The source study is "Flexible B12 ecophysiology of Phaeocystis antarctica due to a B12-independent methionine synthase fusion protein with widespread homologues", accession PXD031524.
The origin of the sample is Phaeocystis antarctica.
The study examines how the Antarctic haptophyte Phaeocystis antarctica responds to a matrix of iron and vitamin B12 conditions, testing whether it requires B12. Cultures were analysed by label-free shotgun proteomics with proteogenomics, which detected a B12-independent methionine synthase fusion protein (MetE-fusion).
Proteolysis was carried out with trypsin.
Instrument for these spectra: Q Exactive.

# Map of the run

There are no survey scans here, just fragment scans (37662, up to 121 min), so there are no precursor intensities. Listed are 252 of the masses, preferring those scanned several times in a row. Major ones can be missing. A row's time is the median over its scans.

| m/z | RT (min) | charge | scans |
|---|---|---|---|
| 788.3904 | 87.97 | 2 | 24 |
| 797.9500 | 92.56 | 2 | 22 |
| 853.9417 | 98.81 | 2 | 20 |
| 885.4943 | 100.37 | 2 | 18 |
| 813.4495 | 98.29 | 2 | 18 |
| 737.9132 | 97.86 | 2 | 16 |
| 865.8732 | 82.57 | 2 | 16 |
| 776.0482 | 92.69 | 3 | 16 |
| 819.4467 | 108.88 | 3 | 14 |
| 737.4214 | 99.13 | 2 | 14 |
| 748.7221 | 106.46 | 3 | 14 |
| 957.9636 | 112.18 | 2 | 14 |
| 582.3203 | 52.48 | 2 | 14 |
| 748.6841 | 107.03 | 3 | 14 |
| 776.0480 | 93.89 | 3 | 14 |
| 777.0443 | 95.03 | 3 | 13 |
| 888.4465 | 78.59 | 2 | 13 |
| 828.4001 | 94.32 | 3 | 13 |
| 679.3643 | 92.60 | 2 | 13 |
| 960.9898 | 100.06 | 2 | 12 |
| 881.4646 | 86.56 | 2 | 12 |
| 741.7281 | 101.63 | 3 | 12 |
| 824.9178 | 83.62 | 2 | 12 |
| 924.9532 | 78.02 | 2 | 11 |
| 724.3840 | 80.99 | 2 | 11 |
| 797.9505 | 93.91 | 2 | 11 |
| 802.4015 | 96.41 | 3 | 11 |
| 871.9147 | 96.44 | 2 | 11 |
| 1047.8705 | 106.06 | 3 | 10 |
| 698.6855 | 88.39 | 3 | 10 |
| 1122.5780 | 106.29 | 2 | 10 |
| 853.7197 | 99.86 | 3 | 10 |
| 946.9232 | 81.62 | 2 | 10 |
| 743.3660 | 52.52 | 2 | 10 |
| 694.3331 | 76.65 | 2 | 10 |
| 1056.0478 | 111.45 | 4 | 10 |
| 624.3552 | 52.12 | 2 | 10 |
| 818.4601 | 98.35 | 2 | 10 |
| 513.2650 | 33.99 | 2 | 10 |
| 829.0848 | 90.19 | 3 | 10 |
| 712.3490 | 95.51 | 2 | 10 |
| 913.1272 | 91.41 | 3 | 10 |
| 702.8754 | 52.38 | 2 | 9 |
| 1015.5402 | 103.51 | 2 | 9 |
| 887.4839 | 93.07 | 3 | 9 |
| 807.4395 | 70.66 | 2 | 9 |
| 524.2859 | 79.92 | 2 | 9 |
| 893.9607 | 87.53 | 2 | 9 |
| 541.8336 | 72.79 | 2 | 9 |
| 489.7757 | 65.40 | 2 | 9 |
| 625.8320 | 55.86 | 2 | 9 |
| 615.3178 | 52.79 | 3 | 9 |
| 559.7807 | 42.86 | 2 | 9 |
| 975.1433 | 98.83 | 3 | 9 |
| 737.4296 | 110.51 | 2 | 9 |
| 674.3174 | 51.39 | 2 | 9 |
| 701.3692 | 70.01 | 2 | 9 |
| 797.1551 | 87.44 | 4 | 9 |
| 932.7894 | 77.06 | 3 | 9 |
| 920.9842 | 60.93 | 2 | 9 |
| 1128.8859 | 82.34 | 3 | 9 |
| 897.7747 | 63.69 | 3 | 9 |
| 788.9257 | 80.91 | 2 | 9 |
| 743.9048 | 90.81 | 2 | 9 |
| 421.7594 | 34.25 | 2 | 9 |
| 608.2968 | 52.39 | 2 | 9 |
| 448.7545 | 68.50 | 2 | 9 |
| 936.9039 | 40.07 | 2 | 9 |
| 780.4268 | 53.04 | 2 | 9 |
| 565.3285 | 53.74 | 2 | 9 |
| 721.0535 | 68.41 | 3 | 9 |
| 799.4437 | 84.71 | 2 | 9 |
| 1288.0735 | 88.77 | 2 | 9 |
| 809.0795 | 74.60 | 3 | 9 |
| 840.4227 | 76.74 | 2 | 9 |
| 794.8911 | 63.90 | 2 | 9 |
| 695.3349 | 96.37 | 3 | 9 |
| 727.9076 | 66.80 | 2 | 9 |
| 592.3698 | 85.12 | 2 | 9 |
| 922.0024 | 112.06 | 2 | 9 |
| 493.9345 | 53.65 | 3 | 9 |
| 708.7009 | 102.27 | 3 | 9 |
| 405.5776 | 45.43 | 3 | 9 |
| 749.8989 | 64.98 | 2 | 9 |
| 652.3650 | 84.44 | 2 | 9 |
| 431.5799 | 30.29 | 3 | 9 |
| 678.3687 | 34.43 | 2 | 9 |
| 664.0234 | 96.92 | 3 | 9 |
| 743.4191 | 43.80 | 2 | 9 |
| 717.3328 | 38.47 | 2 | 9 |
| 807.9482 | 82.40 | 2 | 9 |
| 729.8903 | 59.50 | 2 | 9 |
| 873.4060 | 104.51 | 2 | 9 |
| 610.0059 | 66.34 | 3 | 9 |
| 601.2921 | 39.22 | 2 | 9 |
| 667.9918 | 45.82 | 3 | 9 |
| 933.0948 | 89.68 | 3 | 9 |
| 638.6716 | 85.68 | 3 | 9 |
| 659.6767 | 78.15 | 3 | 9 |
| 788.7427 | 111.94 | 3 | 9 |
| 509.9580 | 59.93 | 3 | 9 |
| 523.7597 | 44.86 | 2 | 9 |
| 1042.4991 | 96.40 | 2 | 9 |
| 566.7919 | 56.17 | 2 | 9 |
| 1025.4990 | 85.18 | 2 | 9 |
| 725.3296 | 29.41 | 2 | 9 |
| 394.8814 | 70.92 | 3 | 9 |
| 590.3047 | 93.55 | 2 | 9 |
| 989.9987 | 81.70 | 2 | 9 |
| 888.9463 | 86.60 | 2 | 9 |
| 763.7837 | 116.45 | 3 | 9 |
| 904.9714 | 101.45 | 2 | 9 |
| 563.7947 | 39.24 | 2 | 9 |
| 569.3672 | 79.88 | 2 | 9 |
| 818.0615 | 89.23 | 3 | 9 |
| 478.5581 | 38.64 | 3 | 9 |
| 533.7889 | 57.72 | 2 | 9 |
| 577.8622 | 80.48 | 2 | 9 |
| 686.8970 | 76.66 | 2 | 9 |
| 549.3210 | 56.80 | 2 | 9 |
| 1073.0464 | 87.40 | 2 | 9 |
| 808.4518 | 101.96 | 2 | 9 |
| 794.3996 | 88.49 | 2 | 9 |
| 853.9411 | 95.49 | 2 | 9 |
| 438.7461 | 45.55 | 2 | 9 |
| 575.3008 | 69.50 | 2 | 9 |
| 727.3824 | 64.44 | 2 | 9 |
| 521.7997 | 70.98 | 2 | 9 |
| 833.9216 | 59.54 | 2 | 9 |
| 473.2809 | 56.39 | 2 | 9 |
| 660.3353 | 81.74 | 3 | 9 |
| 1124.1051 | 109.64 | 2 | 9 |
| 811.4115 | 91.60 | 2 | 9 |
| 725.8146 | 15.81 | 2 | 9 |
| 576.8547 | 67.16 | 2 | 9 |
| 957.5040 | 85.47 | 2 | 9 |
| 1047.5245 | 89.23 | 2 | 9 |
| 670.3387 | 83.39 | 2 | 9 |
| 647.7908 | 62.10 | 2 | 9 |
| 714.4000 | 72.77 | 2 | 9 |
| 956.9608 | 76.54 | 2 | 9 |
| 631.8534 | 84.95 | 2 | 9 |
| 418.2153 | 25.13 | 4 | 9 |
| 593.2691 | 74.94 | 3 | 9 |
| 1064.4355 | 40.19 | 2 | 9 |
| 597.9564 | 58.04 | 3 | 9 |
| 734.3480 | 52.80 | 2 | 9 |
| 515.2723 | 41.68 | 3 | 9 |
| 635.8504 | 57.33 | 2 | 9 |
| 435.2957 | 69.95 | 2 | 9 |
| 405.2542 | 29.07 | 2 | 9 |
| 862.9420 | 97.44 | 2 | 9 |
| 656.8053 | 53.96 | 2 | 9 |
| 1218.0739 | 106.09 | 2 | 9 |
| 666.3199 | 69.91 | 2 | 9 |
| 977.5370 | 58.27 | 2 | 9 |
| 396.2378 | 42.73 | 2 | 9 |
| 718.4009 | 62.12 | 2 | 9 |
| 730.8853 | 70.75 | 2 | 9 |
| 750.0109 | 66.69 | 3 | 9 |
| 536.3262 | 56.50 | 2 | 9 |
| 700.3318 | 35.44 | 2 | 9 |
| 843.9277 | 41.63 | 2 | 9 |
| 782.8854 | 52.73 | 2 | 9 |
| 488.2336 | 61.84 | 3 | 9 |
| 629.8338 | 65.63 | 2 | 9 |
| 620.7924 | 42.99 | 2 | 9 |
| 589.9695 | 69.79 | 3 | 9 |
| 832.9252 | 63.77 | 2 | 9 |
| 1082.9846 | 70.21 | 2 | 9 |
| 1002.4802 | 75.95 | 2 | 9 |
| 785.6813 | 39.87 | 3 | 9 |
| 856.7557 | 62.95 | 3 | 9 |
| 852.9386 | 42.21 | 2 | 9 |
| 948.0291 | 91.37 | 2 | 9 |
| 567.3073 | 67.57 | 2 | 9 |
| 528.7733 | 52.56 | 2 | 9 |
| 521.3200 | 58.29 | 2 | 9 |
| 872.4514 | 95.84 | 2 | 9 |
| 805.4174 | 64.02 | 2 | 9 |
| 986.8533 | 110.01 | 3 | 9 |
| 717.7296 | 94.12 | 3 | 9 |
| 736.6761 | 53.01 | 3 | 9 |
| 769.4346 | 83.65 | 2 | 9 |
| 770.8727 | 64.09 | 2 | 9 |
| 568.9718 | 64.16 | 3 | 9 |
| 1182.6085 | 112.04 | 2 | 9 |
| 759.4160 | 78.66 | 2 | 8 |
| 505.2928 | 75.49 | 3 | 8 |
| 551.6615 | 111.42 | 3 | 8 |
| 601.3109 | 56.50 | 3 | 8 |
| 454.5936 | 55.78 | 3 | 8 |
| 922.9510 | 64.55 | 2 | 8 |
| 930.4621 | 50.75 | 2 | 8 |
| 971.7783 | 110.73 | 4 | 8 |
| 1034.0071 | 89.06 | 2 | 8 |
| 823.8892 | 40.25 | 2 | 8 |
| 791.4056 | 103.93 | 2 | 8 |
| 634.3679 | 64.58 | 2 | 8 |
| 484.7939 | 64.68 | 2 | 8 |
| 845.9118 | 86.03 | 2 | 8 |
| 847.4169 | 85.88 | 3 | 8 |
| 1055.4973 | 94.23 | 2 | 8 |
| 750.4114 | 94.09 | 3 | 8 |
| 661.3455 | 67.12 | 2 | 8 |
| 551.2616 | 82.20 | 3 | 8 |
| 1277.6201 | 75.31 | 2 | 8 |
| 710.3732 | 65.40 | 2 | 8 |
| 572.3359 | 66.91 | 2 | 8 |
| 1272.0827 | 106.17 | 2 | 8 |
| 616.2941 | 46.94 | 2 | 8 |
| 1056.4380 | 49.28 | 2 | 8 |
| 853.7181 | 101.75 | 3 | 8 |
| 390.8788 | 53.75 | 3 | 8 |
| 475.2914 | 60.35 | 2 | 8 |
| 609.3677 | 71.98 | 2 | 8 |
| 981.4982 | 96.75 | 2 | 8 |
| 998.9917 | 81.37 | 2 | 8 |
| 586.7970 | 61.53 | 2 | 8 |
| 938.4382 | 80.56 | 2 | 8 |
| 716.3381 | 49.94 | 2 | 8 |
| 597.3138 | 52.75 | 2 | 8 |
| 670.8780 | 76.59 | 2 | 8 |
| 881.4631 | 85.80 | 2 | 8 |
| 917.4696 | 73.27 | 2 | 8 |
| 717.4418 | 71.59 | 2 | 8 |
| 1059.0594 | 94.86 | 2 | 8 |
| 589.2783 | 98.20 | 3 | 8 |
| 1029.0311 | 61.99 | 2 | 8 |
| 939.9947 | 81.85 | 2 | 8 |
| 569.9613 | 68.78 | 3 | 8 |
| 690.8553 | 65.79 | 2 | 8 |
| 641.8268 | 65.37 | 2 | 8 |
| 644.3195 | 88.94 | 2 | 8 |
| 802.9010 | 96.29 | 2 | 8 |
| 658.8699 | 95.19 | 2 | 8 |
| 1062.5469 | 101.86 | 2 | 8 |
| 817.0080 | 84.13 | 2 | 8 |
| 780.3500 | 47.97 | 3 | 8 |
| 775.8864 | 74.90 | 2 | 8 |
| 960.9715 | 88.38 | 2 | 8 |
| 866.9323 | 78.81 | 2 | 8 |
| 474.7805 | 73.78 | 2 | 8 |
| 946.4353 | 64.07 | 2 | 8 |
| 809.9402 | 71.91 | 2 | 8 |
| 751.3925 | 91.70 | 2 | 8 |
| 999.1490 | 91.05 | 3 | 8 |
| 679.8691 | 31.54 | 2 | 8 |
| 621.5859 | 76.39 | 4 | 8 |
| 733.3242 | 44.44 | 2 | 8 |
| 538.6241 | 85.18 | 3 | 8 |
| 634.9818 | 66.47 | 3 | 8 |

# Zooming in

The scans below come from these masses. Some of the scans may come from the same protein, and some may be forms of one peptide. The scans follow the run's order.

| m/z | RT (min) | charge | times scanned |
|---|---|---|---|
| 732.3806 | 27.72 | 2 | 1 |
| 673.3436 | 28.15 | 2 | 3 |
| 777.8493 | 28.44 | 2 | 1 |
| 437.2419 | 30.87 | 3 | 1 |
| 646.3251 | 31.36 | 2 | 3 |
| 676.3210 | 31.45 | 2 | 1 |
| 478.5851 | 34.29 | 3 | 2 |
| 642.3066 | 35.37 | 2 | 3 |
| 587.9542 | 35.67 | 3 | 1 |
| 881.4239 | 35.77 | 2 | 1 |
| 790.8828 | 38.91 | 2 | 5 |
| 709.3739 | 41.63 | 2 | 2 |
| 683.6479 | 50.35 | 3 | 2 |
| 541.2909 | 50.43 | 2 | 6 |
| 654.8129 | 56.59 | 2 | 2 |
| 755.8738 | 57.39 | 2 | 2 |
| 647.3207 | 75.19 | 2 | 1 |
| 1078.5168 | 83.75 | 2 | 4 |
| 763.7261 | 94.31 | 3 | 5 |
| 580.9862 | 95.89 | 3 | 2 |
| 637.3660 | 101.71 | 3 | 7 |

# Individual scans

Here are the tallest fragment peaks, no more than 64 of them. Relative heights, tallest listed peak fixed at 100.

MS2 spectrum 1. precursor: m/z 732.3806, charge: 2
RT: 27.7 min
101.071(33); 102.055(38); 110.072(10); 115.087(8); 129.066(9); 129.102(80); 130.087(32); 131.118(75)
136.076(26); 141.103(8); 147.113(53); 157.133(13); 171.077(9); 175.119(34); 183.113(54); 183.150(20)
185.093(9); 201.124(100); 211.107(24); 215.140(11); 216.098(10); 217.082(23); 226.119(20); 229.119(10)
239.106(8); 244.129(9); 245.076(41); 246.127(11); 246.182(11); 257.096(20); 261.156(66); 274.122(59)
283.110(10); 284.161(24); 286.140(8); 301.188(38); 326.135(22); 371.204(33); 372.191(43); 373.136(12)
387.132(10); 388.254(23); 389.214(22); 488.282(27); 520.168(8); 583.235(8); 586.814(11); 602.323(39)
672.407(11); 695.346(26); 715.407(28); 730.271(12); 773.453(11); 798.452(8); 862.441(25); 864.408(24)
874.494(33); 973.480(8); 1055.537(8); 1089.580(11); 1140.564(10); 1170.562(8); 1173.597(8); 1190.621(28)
Leading candidate: LC[+57.0215]TNTTTGQVAAVK, probability 99%
Annotated peaks:
Imm-Q	101.07
y1-H2O	129.10
y1-NH3	130.09
y1	147.11
a2	246.13
y2	246.18
b2	274.12
y4	388.25
y10++	488.28
y12-H2O++	586.81
y7	672.41
y8	773.45
y9	874.49
y11	1089.58
y12-NH3	1173.60
y12	1190.62
Likely also present: EVDEQM[+15.9949]LNVQNK (2+), giving b2 229.12, y2 261.16, y3 389.21, y5 602.32, y6 715.41, y7 862.44

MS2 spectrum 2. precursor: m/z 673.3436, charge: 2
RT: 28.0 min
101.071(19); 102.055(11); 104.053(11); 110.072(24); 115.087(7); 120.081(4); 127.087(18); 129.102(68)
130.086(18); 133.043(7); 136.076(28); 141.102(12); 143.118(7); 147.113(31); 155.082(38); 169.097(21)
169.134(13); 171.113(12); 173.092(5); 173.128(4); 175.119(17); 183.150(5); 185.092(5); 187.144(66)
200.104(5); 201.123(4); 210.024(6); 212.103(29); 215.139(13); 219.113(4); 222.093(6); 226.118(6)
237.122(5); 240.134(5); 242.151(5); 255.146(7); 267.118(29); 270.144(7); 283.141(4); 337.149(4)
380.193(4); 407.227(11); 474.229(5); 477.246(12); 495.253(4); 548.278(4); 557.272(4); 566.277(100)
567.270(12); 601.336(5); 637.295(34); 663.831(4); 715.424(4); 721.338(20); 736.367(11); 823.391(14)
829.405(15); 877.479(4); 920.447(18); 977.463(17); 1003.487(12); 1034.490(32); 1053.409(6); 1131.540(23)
Leading candidate: TIPGGPSVAC[+57.0215]STAK, probability 99%
Annotated peaks:
y1-H2O	129.10
y1-NH3	130.09
Imm-C(cam)	133.04
y1	147.11
a2	187.14
y2-NH3	201.12
int. PGG	212.10
b2	215.14
int. PGGPSV	495.25
y12-H2O++	557.27
y12++	566.28
y6	637.30
y7	736.37
y8	823.39
y9	920.45
y10	977.46
y11	1034.49
y12	1131.54

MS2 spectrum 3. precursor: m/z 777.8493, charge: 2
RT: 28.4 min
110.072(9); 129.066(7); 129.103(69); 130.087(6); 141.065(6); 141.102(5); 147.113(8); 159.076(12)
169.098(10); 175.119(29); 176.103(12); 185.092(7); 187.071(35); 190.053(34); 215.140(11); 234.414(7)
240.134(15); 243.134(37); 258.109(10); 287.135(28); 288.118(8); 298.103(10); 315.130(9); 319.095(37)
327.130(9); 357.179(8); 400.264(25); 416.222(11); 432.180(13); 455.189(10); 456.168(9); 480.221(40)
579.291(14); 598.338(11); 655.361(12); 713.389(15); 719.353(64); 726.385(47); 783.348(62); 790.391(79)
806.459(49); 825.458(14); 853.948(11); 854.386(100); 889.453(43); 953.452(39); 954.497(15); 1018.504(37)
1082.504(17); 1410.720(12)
Leading candidate: GETGQEVAGM[+15.9949]VSAM[+15.9949]R, probability 99%
Annotated peaks:
a2	159.08
y1	175.12
b2	187.07
int. TGQ	287.14
b3	288.12
int. GQE	315.13
b4-H2O	327.13
int. QEV	357.18
y4-CH4SO	416.22
b5-H2O	455.19
b5-NH3	456.17
y4	480.22
y5	579.29
y7-CH4SO	719.35
y7	783.35
y8-CH4SO	790.39
y8	854.39
y9-CH4SO	889.45
y9	953.45
y10-CH4SO	1018.50
y10	1082.50

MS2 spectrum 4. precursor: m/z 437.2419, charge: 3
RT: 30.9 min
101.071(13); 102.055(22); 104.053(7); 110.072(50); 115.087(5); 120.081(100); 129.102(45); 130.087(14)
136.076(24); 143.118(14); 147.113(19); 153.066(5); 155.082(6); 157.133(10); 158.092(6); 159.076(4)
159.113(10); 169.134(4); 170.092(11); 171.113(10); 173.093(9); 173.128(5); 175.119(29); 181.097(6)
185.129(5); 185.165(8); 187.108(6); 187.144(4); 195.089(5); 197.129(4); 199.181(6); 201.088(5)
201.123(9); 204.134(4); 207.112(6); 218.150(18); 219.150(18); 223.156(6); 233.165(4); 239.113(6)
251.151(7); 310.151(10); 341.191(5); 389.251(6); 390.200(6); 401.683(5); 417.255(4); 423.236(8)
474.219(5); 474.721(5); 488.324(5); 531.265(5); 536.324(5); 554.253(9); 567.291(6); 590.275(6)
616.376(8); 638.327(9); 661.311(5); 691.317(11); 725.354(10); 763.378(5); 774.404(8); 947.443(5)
Leading candidate: IATHILAAEGDAK, probability 99%
Annotated peaks:
Imm-E	102.06
Imm-H	110.07
y1-H2O	129.10
y1-NH3	130.09
y1	147.11
a2	157.13
b2	185.13
y2-NH3	201.12
y2	218.15
int. ATH	310.15
y4	390.20
b4	423.24
b5	536.32
y6	590.28
y7	661.31
y8	774.40

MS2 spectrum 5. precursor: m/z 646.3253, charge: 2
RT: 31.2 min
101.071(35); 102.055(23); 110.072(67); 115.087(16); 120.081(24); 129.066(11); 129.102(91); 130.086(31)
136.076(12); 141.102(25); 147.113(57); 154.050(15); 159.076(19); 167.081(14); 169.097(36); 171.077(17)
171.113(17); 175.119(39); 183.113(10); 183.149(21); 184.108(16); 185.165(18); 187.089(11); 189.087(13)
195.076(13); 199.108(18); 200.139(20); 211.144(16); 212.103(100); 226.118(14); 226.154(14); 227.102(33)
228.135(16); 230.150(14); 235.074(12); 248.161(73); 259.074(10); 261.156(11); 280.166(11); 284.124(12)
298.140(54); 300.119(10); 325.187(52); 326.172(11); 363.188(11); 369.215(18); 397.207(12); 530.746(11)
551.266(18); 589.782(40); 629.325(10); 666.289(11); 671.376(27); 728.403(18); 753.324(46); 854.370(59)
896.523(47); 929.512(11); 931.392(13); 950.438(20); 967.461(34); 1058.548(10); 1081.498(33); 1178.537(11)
Leading candidate: IPNLTSDSTDTK, probability 75%
Annotated peaks:
y1-H2O	129.10
y1-NH3	130.09
y1	147.11
a2	183.15
b2	211.14
y2-H2O	230.15
y2	248.16
b3	325.19
y3	363.19
y5	551.27
y11++	589.78
y6	666.29
y7	753.32
y8	854.37
y9-NH3	950.44
y9	967.46
y10	1081.50

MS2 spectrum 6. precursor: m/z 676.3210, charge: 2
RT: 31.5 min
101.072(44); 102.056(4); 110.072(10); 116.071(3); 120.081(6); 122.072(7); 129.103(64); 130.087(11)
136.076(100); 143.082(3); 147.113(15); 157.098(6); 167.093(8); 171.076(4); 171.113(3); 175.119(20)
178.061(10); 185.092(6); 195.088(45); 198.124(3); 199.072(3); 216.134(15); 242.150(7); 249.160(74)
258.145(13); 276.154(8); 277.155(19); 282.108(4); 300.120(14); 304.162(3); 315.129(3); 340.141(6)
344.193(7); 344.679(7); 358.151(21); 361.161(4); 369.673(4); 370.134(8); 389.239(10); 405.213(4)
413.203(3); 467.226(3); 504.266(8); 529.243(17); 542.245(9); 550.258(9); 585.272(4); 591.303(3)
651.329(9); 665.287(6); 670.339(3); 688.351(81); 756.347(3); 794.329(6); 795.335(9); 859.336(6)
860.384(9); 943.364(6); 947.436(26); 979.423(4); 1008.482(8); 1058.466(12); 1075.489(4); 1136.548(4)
Leading candidate: YLQSGDPSDLEK, probability 99%
Annotated peaks:
Imm-Q	101.07
Imm-E	102.06
y1-H2O	129.10
y1-NH3	130.09
Imm-Y	136.08
y1	147.11
int. PS-CO	157.10
int. PS	185.09
int. LQ	242.15
a2	249.16
y2-H2O	258.15
y2	276.15
b2	277.16
int. DPS-H2O	282.11
int. DPS	300.12
y6++	344.68
y3	389.24
b3	405.21
int. PSDL	413.20
y4	504.27
y10-H2O++	529.24
int. PSDLE	542.25
y5	591.30
y6-H2O	670.34
y6	688.35
y9	947.44
y10	1075.49

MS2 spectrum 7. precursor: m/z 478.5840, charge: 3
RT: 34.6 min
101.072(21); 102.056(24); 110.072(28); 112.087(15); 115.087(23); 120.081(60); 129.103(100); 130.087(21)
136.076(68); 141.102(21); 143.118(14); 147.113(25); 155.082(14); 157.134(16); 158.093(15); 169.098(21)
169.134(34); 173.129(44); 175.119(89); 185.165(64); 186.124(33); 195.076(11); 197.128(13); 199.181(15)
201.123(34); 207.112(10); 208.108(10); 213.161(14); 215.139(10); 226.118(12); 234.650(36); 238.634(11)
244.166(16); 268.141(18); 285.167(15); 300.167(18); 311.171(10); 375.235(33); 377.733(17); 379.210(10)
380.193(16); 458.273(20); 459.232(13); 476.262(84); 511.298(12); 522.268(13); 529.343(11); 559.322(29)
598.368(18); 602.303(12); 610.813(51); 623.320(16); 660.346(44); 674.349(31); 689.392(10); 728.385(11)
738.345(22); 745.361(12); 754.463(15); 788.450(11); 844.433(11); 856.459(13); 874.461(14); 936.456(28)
Leading candidate: GKNPVSLDTM[+15.9949]SIR, probability 90%
Annotated peaks:
Imm-R-NH3	112.09
y1-NH3	158.09
b2-NH3	169.10
y1	175.12
b2	186.12
b3	300.17
y3	375.24
b4-H2O	379.21
b4-NH3	380.19
y4-CH4SO	458.27
y4	522.27
y5-CH4SO	559.32
y5	623.32
y6-CH4SO	674.35
y6	738.35
y8-CH4SO	874.46

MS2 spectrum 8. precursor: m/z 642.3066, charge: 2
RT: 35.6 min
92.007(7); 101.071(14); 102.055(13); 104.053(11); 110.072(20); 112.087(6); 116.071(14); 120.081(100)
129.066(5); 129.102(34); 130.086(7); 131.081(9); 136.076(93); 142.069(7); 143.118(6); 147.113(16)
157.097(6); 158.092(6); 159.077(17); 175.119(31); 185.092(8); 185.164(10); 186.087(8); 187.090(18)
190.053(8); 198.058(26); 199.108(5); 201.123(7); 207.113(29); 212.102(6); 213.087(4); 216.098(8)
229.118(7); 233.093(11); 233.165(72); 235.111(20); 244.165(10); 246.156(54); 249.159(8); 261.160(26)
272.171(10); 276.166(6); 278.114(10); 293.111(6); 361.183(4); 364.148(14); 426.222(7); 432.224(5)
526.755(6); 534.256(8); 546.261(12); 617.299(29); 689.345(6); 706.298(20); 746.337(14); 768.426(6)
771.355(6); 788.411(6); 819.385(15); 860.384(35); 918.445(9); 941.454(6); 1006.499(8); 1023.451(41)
Leading candidate: FLYNEANADAR, probability 99%
Annotated peaks:
Imm-E	102.06
Imm-R-NH3	112.09
Imm-F	120.08
Imm-Y	136.08
y1-NH3	158.09
y1	175.12
int. AN	186.09
a2	233.17
y2	246.16
b2	261.16
int. YN	278.11
y3	361.18
y4	432.22
y5	546.26
y6	617.30
y7	746.34
y8	860.38
y9	1023.45

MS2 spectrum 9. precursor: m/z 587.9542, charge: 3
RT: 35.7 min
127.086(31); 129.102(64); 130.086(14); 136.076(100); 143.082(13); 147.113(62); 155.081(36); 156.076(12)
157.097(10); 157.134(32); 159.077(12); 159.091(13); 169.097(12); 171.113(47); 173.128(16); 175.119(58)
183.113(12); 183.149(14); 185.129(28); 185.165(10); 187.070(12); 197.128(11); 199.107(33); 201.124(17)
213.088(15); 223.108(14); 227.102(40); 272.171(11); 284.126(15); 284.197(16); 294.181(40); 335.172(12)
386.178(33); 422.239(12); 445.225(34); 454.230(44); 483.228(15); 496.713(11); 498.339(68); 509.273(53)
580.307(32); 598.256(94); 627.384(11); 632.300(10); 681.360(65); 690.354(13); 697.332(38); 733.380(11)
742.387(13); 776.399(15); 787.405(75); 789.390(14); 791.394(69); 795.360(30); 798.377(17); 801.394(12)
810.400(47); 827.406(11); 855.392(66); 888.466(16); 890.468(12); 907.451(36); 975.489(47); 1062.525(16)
Leading candidate: DGGRPDVTGPETASGAFK, probability 99%
Annotated peaks:
y1-H2O	129.10
y1-NH3	130.09
y1	147.11
y3++	183.11
int. GPE	284.13
y2	294.18
b4	386.18
y4	422.24
y9-H2O++	445.23
y9++	454.23
b5	483.23
y5	509.27
y6	580.31
b6	598.26
y7	681.36
b7	697.33
b8	798.38
y8	810.40
a9	827.41
b9	855.39
y9	907.45

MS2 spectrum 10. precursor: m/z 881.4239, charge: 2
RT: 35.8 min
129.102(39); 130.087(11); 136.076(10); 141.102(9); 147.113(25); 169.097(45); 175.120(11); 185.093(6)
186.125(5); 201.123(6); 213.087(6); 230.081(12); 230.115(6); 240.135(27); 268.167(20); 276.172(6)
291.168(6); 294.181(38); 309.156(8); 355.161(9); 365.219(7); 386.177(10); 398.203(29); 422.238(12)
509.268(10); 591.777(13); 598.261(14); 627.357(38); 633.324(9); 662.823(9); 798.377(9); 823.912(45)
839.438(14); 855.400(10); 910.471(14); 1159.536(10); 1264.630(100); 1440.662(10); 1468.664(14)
Same neutral mass as scan 9, at another charge and at about the same time. Shared peaks include that scan's b4, b6, b8, b9, y1, y2, y4 and y5.
Leading candidate: DGGRPDVTGPETASGAFK, probability 99%
Annotated peaks:
y1-H2O	129.10
y1-NH3	130.09
y1	147.11
b3	230.08
y2-H2O	276.17
y2	294.18
y3	365.22
b4	386.18
y4	422.24
y5	509.27
b12++	591.78
b6	598.26
b8	798.38
y17++	823.91
b9	855.40
b16	1468.66

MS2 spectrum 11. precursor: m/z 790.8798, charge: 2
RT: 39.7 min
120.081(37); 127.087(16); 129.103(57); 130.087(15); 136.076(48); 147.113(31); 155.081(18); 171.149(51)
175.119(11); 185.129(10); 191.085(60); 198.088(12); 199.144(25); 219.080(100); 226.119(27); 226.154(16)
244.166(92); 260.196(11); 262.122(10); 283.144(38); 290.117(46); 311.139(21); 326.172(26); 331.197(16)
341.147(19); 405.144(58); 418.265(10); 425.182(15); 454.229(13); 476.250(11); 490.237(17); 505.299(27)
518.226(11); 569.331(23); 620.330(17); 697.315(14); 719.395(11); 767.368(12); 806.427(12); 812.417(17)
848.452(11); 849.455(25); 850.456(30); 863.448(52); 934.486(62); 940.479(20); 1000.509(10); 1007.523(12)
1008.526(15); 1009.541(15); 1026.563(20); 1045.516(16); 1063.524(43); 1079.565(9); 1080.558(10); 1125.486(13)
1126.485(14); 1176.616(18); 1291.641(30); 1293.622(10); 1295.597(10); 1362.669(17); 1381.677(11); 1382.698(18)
Leading candidate: M[+15.9949]AADLEAGSVDSSALK, probability 99%
Annotated peaks:
y1-H2O	129.10
y1-NH3	130.09
y1	147.11
b2-CH4SO	155.08
int. AL	185.13
a2	191.09
b2	219.08
b3-CH4SO	226.12
y2	260.20
a3	262.12
b3	290.12
b4-CH4SO	341.15
b4	405.14
y4	418.27
b5-CH4SO	454.23
a5	490.24
y5	505.30
b5	518.23
y6	620.33
y7	719.40
y8	806.43
y9	863.45
y10	934.49
y11-H2O	1045.52
y11	1063.52
y12	1176.62
y13	1291.64
y14	1362.67

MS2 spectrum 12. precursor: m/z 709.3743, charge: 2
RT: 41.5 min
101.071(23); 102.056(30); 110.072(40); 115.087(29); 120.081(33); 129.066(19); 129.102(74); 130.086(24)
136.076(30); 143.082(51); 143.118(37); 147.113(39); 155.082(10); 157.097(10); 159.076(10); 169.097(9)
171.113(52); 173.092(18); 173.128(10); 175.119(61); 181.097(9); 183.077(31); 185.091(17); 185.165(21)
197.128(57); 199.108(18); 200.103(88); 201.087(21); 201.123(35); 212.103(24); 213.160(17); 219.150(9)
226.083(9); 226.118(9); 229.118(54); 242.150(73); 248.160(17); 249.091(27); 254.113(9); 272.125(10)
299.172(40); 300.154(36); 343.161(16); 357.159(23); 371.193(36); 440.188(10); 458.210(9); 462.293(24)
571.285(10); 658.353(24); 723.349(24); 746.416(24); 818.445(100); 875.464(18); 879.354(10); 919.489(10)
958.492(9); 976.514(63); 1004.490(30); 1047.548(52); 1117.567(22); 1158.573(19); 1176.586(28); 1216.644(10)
Leading candidate: AAVEAGTPMQTLTK, probability 99%
Annotated peaks:
Imm-Q	101.07
Imm-E	102.06
a2	115.09
y1-H2O	129.10
y1-NH3	130.09
b2	143.08
y1	147.11
b3	242.15
y2	248.16
int. AVE	300.15
int. PMQ	357.16
b4	371.19
int. TPMQ	458.21
y4	462.29
y7	818.45
y8	919.49
y9	976.51
y10	1047.55
y11-H2O	1158.57
y11	1176.59

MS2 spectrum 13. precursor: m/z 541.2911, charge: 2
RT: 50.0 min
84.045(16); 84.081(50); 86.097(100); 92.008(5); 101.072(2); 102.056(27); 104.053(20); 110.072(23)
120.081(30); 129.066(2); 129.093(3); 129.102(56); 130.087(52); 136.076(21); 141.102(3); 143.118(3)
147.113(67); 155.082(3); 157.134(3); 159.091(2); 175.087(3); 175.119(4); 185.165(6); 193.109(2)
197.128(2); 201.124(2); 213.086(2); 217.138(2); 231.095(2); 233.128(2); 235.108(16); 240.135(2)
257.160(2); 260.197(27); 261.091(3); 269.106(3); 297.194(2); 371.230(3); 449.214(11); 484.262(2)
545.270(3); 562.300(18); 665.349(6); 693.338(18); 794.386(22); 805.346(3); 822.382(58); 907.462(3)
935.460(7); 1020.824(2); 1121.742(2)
Leading candidate: not identified

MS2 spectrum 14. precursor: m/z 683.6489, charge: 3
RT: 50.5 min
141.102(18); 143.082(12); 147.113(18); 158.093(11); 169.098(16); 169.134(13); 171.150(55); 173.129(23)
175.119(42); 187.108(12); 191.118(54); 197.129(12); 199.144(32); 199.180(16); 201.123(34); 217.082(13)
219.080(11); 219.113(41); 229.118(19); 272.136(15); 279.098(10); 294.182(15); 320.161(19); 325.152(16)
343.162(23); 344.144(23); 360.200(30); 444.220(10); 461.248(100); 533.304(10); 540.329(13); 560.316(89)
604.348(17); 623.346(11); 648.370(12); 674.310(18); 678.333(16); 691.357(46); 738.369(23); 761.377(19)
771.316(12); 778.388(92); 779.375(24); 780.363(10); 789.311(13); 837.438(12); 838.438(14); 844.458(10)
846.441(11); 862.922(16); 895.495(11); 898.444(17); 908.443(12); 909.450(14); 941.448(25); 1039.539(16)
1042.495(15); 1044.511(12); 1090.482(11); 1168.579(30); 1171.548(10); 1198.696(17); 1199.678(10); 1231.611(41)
Leading candidate: AFTP[+15.9949]TQSEETYSMVTANR, probability 70%
Annotated peaks:
y1-NH3	158.09
int. VT-CO	173.13
y1	175.12
a2	191.12
int. VT	201.12
int. SE	217.08
int. SM	219.08
b2	219.11
y2-NH3	272.14
b3	320.16
int. P[+15.9949]TQ-H2O	325.15
int. P[+15.9949]TQ	343.16
y3	360.20
y4-NH3	444.22
y4	461.25
y5	560.32
y6	691.36
y7	778.39
y8	941.45
y9	1042.50
y10	1171.55

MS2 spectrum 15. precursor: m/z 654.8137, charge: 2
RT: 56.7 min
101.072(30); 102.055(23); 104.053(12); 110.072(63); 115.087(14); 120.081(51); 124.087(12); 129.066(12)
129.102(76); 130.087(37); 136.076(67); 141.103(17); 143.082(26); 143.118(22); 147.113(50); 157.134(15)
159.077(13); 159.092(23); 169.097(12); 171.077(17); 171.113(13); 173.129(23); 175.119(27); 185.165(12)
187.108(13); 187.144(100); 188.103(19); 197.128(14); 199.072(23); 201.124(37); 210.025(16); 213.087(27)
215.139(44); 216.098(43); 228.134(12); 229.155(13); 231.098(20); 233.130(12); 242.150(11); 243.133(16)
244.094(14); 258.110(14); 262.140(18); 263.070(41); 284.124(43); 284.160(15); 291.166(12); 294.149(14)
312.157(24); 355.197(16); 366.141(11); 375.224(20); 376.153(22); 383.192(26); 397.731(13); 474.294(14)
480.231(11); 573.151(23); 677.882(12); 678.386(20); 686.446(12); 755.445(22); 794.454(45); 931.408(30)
Leading candidate: TLENELEWM[+15.9949]K, probability 90%
Annotated peaks:
Imm-E	102.06
Imm-M	104.05
y1-H2O	129.10
y1-NH3	130.09
y1	147.11
Imm-W	159.09
a2	187.14
b2-H2O	197.13
b2	215.14
y2	294.15
y3	480.23

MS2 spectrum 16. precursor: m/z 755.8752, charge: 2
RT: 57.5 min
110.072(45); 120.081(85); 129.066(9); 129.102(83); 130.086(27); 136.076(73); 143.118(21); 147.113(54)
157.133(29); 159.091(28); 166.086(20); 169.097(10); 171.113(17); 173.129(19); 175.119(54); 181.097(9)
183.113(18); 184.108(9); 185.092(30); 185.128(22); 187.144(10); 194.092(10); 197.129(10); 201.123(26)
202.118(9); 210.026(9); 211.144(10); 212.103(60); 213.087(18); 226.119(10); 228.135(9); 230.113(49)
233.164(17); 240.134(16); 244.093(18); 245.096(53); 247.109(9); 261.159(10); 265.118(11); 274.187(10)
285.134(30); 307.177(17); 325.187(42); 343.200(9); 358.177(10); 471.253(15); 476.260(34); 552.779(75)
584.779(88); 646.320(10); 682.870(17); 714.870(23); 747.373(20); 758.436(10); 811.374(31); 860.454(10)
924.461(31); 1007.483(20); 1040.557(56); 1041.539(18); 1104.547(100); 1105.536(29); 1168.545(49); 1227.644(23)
Leading candidate: QTLPM[+15.9949]LTM[+15.9949]SPGFR, probability 99%
Annotated peaks:
Imm-F	120.08
y1	175.12
a2	202.12
b2-H2O	212.10
b2-NH3	213.09
b2	230.11
b3-H2O	325.19
b3	343.20
int. LPM[+15.9949]	358.18
y4	476.26
y10-CH4SO++	552.78
y10++	584.78
y7-CH4SO	747.37
y7	811.37
y8	924.46
y10-CH4SO	1104.55
y10	1168.55

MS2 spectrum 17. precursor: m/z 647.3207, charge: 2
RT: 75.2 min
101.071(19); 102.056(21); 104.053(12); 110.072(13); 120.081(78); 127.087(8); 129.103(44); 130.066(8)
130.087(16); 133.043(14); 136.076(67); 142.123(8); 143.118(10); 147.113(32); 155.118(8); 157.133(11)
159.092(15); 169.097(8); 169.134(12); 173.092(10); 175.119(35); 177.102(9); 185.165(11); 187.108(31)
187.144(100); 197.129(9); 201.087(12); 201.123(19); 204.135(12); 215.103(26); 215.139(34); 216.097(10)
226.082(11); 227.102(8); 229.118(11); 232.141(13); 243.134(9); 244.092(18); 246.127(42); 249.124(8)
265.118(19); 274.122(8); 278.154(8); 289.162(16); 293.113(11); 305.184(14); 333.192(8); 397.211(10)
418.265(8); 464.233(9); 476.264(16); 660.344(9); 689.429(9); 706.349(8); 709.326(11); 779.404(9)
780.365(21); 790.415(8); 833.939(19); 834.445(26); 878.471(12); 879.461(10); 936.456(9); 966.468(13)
Leading candidate: TLENELEWMK via the M+1 peak, probability 75%
Annotated peaks:
Imm-E	102.06
Imm-M	104.05
y1-H2O	129.10
y1-NH3	130.09
y1	147.11
Imm-W	159.09
a2	187.14
b2-H2O	197.13
b2	215.14
y2	278.15
y3	464.23

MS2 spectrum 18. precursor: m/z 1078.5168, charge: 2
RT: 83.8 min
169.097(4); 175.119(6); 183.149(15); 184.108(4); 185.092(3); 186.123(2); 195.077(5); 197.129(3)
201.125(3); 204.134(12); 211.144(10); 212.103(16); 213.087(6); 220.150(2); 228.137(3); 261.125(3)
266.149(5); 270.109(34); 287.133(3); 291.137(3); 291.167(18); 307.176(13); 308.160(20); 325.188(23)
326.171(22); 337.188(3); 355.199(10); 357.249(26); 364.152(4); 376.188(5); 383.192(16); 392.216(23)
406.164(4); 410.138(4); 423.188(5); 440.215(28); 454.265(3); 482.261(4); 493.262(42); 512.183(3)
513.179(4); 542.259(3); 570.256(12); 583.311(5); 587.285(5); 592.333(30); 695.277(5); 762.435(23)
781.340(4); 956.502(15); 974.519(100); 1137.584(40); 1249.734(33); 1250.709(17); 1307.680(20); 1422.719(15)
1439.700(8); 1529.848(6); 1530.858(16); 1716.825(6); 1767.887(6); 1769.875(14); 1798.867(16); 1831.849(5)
Leading candidate: NPLDFM[+15.9949]DGLYPDGIVTTSGK, probability 99%
Annotated peaks:
int. PL-CO	183.15
a2	184.11
int. PD-CO	185.09
y2-H2O	186.12
b2-NH3	195.08
int. VT	201.13
y2	204.13
int. PL	211.14
b2	212.10
int. PD	213.09
int. YP	261.13
int. PDG	270.11
y3	291.17
b3-H2O	307.18
b3-NH3	308.16
b3	325.19
int. PLD	326.17
int. LDF	376.19
int. PDGI	383.19
y4	392.22
int. DFM[+15.9949]	410.14
b4-NH3	423.19
b4	440.22
int. PDGIV	482.26
y5	493.26
b5-NH3	570.26
int. PDGIVT	583.31
b5	587.29
y6	592.33
y8	762.44
y10-H2O	956.50
y10	974.52
y11	1137.58
y13	1307.68
y14	1422.72
y16	1716.83
y17	1831.85

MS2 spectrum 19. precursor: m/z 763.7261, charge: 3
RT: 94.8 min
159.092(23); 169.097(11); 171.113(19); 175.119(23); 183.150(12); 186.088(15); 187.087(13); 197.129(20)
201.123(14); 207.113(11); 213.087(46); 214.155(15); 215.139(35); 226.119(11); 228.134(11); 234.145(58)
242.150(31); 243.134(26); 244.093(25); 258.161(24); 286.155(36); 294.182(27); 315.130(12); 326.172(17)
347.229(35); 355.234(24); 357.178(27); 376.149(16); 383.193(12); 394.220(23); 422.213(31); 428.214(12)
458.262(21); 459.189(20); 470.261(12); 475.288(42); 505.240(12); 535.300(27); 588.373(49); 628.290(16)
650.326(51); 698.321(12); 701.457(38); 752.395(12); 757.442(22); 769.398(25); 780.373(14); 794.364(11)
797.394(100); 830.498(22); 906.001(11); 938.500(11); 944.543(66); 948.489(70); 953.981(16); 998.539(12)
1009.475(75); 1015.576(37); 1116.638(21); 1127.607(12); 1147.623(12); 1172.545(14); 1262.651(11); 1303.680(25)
Leading candidate: no reliable match
A peptide near this m/z would explain some peaks: VANHIDFPDYTANELLQISK (3+), giving b2 171.11, y2 234.15, y3 347.23, b4 422.21, y4 475.29, b5 535.30, y5 588.37, b6 650.33, y6 701.46, b7 797.39, y7 830.50, y8 944.54, b9 1009.48, y9 1015.58, b10 1172.55

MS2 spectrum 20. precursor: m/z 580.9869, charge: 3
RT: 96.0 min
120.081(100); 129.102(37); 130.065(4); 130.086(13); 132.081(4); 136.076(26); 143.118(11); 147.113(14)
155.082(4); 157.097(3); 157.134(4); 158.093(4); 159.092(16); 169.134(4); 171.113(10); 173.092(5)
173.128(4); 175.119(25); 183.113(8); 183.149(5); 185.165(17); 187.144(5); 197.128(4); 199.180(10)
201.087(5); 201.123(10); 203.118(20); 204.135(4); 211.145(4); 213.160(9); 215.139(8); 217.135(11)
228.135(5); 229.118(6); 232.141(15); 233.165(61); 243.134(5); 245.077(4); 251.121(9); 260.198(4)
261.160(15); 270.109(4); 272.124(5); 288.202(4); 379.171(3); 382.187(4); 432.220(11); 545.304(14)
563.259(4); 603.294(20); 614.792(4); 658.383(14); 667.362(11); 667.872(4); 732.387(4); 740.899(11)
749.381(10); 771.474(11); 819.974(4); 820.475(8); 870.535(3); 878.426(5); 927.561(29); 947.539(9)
Leading candidate: unknown

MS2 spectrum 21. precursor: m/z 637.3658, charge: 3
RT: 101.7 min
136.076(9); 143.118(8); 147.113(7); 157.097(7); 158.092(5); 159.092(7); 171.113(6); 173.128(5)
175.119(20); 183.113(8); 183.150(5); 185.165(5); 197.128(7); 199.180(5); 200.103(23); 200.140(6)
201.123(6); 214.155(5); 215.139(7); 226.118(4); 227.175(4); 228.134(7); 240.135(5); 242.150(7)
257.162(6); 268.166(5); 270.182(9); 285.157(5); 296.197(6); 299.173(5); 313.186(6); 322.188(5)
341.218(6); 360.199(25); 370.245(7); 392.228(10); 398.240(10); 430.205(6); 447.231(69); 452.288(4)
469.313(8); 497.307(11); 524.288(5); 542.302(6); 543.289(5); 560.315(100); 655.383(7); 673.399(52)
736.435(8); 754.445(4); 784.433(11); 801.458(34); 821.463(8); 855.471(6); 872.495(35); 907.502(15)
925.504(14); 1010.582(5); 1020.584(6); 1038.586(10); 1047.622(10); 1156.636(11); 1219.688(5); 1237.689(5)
Leading candidate: VGLAGVGTVGGGIAQILSGQR, probability 99%
Annotated peaks:
int. GL-CO	143.12
b2	157.10
y1-NH3	158.09
int. GL	171.11
int. TV-CO	173.13
y1	175.12
int. TV-H2O	183.11
int. IL-CO	199.18
int. AQ	200.10
int. TV	201.12
int. QI-CO	214.16
int. IL	227.18
int. AGV	228.13
int. QI	242.15
b3	270.18
int. AGVG	285.16
int. GLAG	299.17
int. IAQ	313.19
b4	341.22
y3	360.20
a5	370.25
y7-H2O++	392.23
b5	398.24
y4-NH3	430.21
y4	447.23
a6	469.31
b6	497.31
y5-H2O	542.30
y5-NH3	543.29
y5	560.32
b8	655.38
y6	673.40
b9-H2O	736.44
b9	754.45
y7-NH3	784.43
y7	801.46
y8-NH3	855.47
y8	872.50
b12-H2O	907.50
b12	925.50
b13-H2O	1020.58
b13	1038.59
y12	1156.64
b15-H2O	1219.69
b15	1237.69

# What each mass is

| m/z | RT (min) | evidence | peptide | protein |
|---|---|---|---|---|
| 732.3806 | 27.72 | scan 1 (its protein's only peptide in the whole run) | LC[+57.0215]TNTTTGQVAAVK | Protein kinase domain-containing protein (A0A7S0HDF5) (rests on one peptide) |
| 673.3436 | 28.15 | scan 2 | TIPGGPSVAC[+57.0215]STAK | asparagine synthase (glutamine-hydrolyzing) (A0A7S0HVZ3) |
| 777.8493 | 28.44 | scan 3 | GETGQEVAGM[+15.9949]VSAM[+15.9949]R | anthranilate phosphoribosyltransferase (A0A7S0HR39) |
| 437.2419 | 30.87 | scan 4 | IATHILAAEGDAK | ABC transporter domain-containing protein (A0A7S0EGY2) |
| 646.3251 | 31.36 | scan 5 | IPNLTSDSTDTK (uncertain) | - |
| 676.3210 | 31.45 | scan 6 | YLQSGDPSDLEK | asparagine synthase (glutamine-hydrolyzing) (A0A7S0HVZ3) |
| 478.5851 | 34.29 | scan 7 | GKNPVSLDTM[+15.9949]SIR | Small nuclear ribonucleoprotein Sm D1 (A0A7S0H687) |
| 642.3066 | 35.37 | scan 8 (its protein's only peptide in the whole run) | FLYNEANADAR | Uncharacterized protein (A0A7S0I5K9) (rests on one peptide) |
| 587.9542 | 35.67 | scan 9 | DGGRPDVTGPETASGAFK | Uncharacterized protein (A0A6T7TWZ9) |
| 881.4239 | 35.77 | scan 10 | DGGRPDVTGPETASGAFK | Uncharacterized protein (A0A6T7TWZ9) |
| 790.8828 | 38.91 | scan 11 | M[+15.9949]AADLEAGSVDSSALK | ATP synthase subunit d, mitochondrial (A0A7S0HXQ8) |
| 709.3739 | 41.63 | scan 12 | AAVEAGTPMQTLTK | anthranilate phosphoribosyltransferase (A0A7S0HR39) |
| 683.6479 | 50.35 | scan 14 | AFTP[+15.9949]TQSEETYSMVTANR (uncertain) | psbD, if the peptide is right |
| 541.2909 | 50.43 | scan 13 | no label | - |
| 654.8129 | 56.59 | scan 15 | TLENELEWM[+15.9949]K | ABC transporter domain-containing protein (A0A7S0EGY2) |
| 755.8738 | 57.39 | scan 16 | QTLPM[+15.9949]LTM[+15.9949]SPGFR | ABC transporter domain-containing protein (A0A7S0EGY2) |
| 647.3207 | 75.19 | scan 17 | TLENELEWMK via the M+1 peak (uncertain) | ABC transporter domain-containing protein (A0A7S0EGY2), if the peptide is right |
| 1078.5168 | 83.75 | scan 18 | NPLDFM[+15.9949]DGLYPDGIVTTSGK | ABC transporter domain-containing protein (A0A7S0EGY2) |
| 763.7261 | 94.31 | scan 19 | no label | - |
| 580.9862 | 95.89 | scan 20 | no label | - |
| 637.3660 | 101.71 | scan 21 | VGLAGVGTVGGGIAQILSGQR | Homoserine dehydrogenase (A0A7S0I664) |

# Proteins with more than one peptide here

- Scans 2 and 6: 2 peptides of asparagine synthase (glutamine-hydrolyzing) (PANT1444_LOCUS16946, A0A7S0HVZ3). These scans cover residues 331-342 and 601-614 of its 642 residues.
- Scans 3 and 12: 2 peptides of anthranilate phosphoribosyltransferase (PANT1444_LOCUS11811, A0A7S0HR39). These scans cover residues 65-79 and 332-345 of its 353 residues.
- Scans 4, 15, 16 and 18: 4 peptides of ABC transporter domain-containing protein (PANT1444_LOCUS7884, A0A7S0EGY2). These scans cover residues 169-188, 210-222, 322-331 and 562-574 of its 611 residues. Scan 17 may belong here too.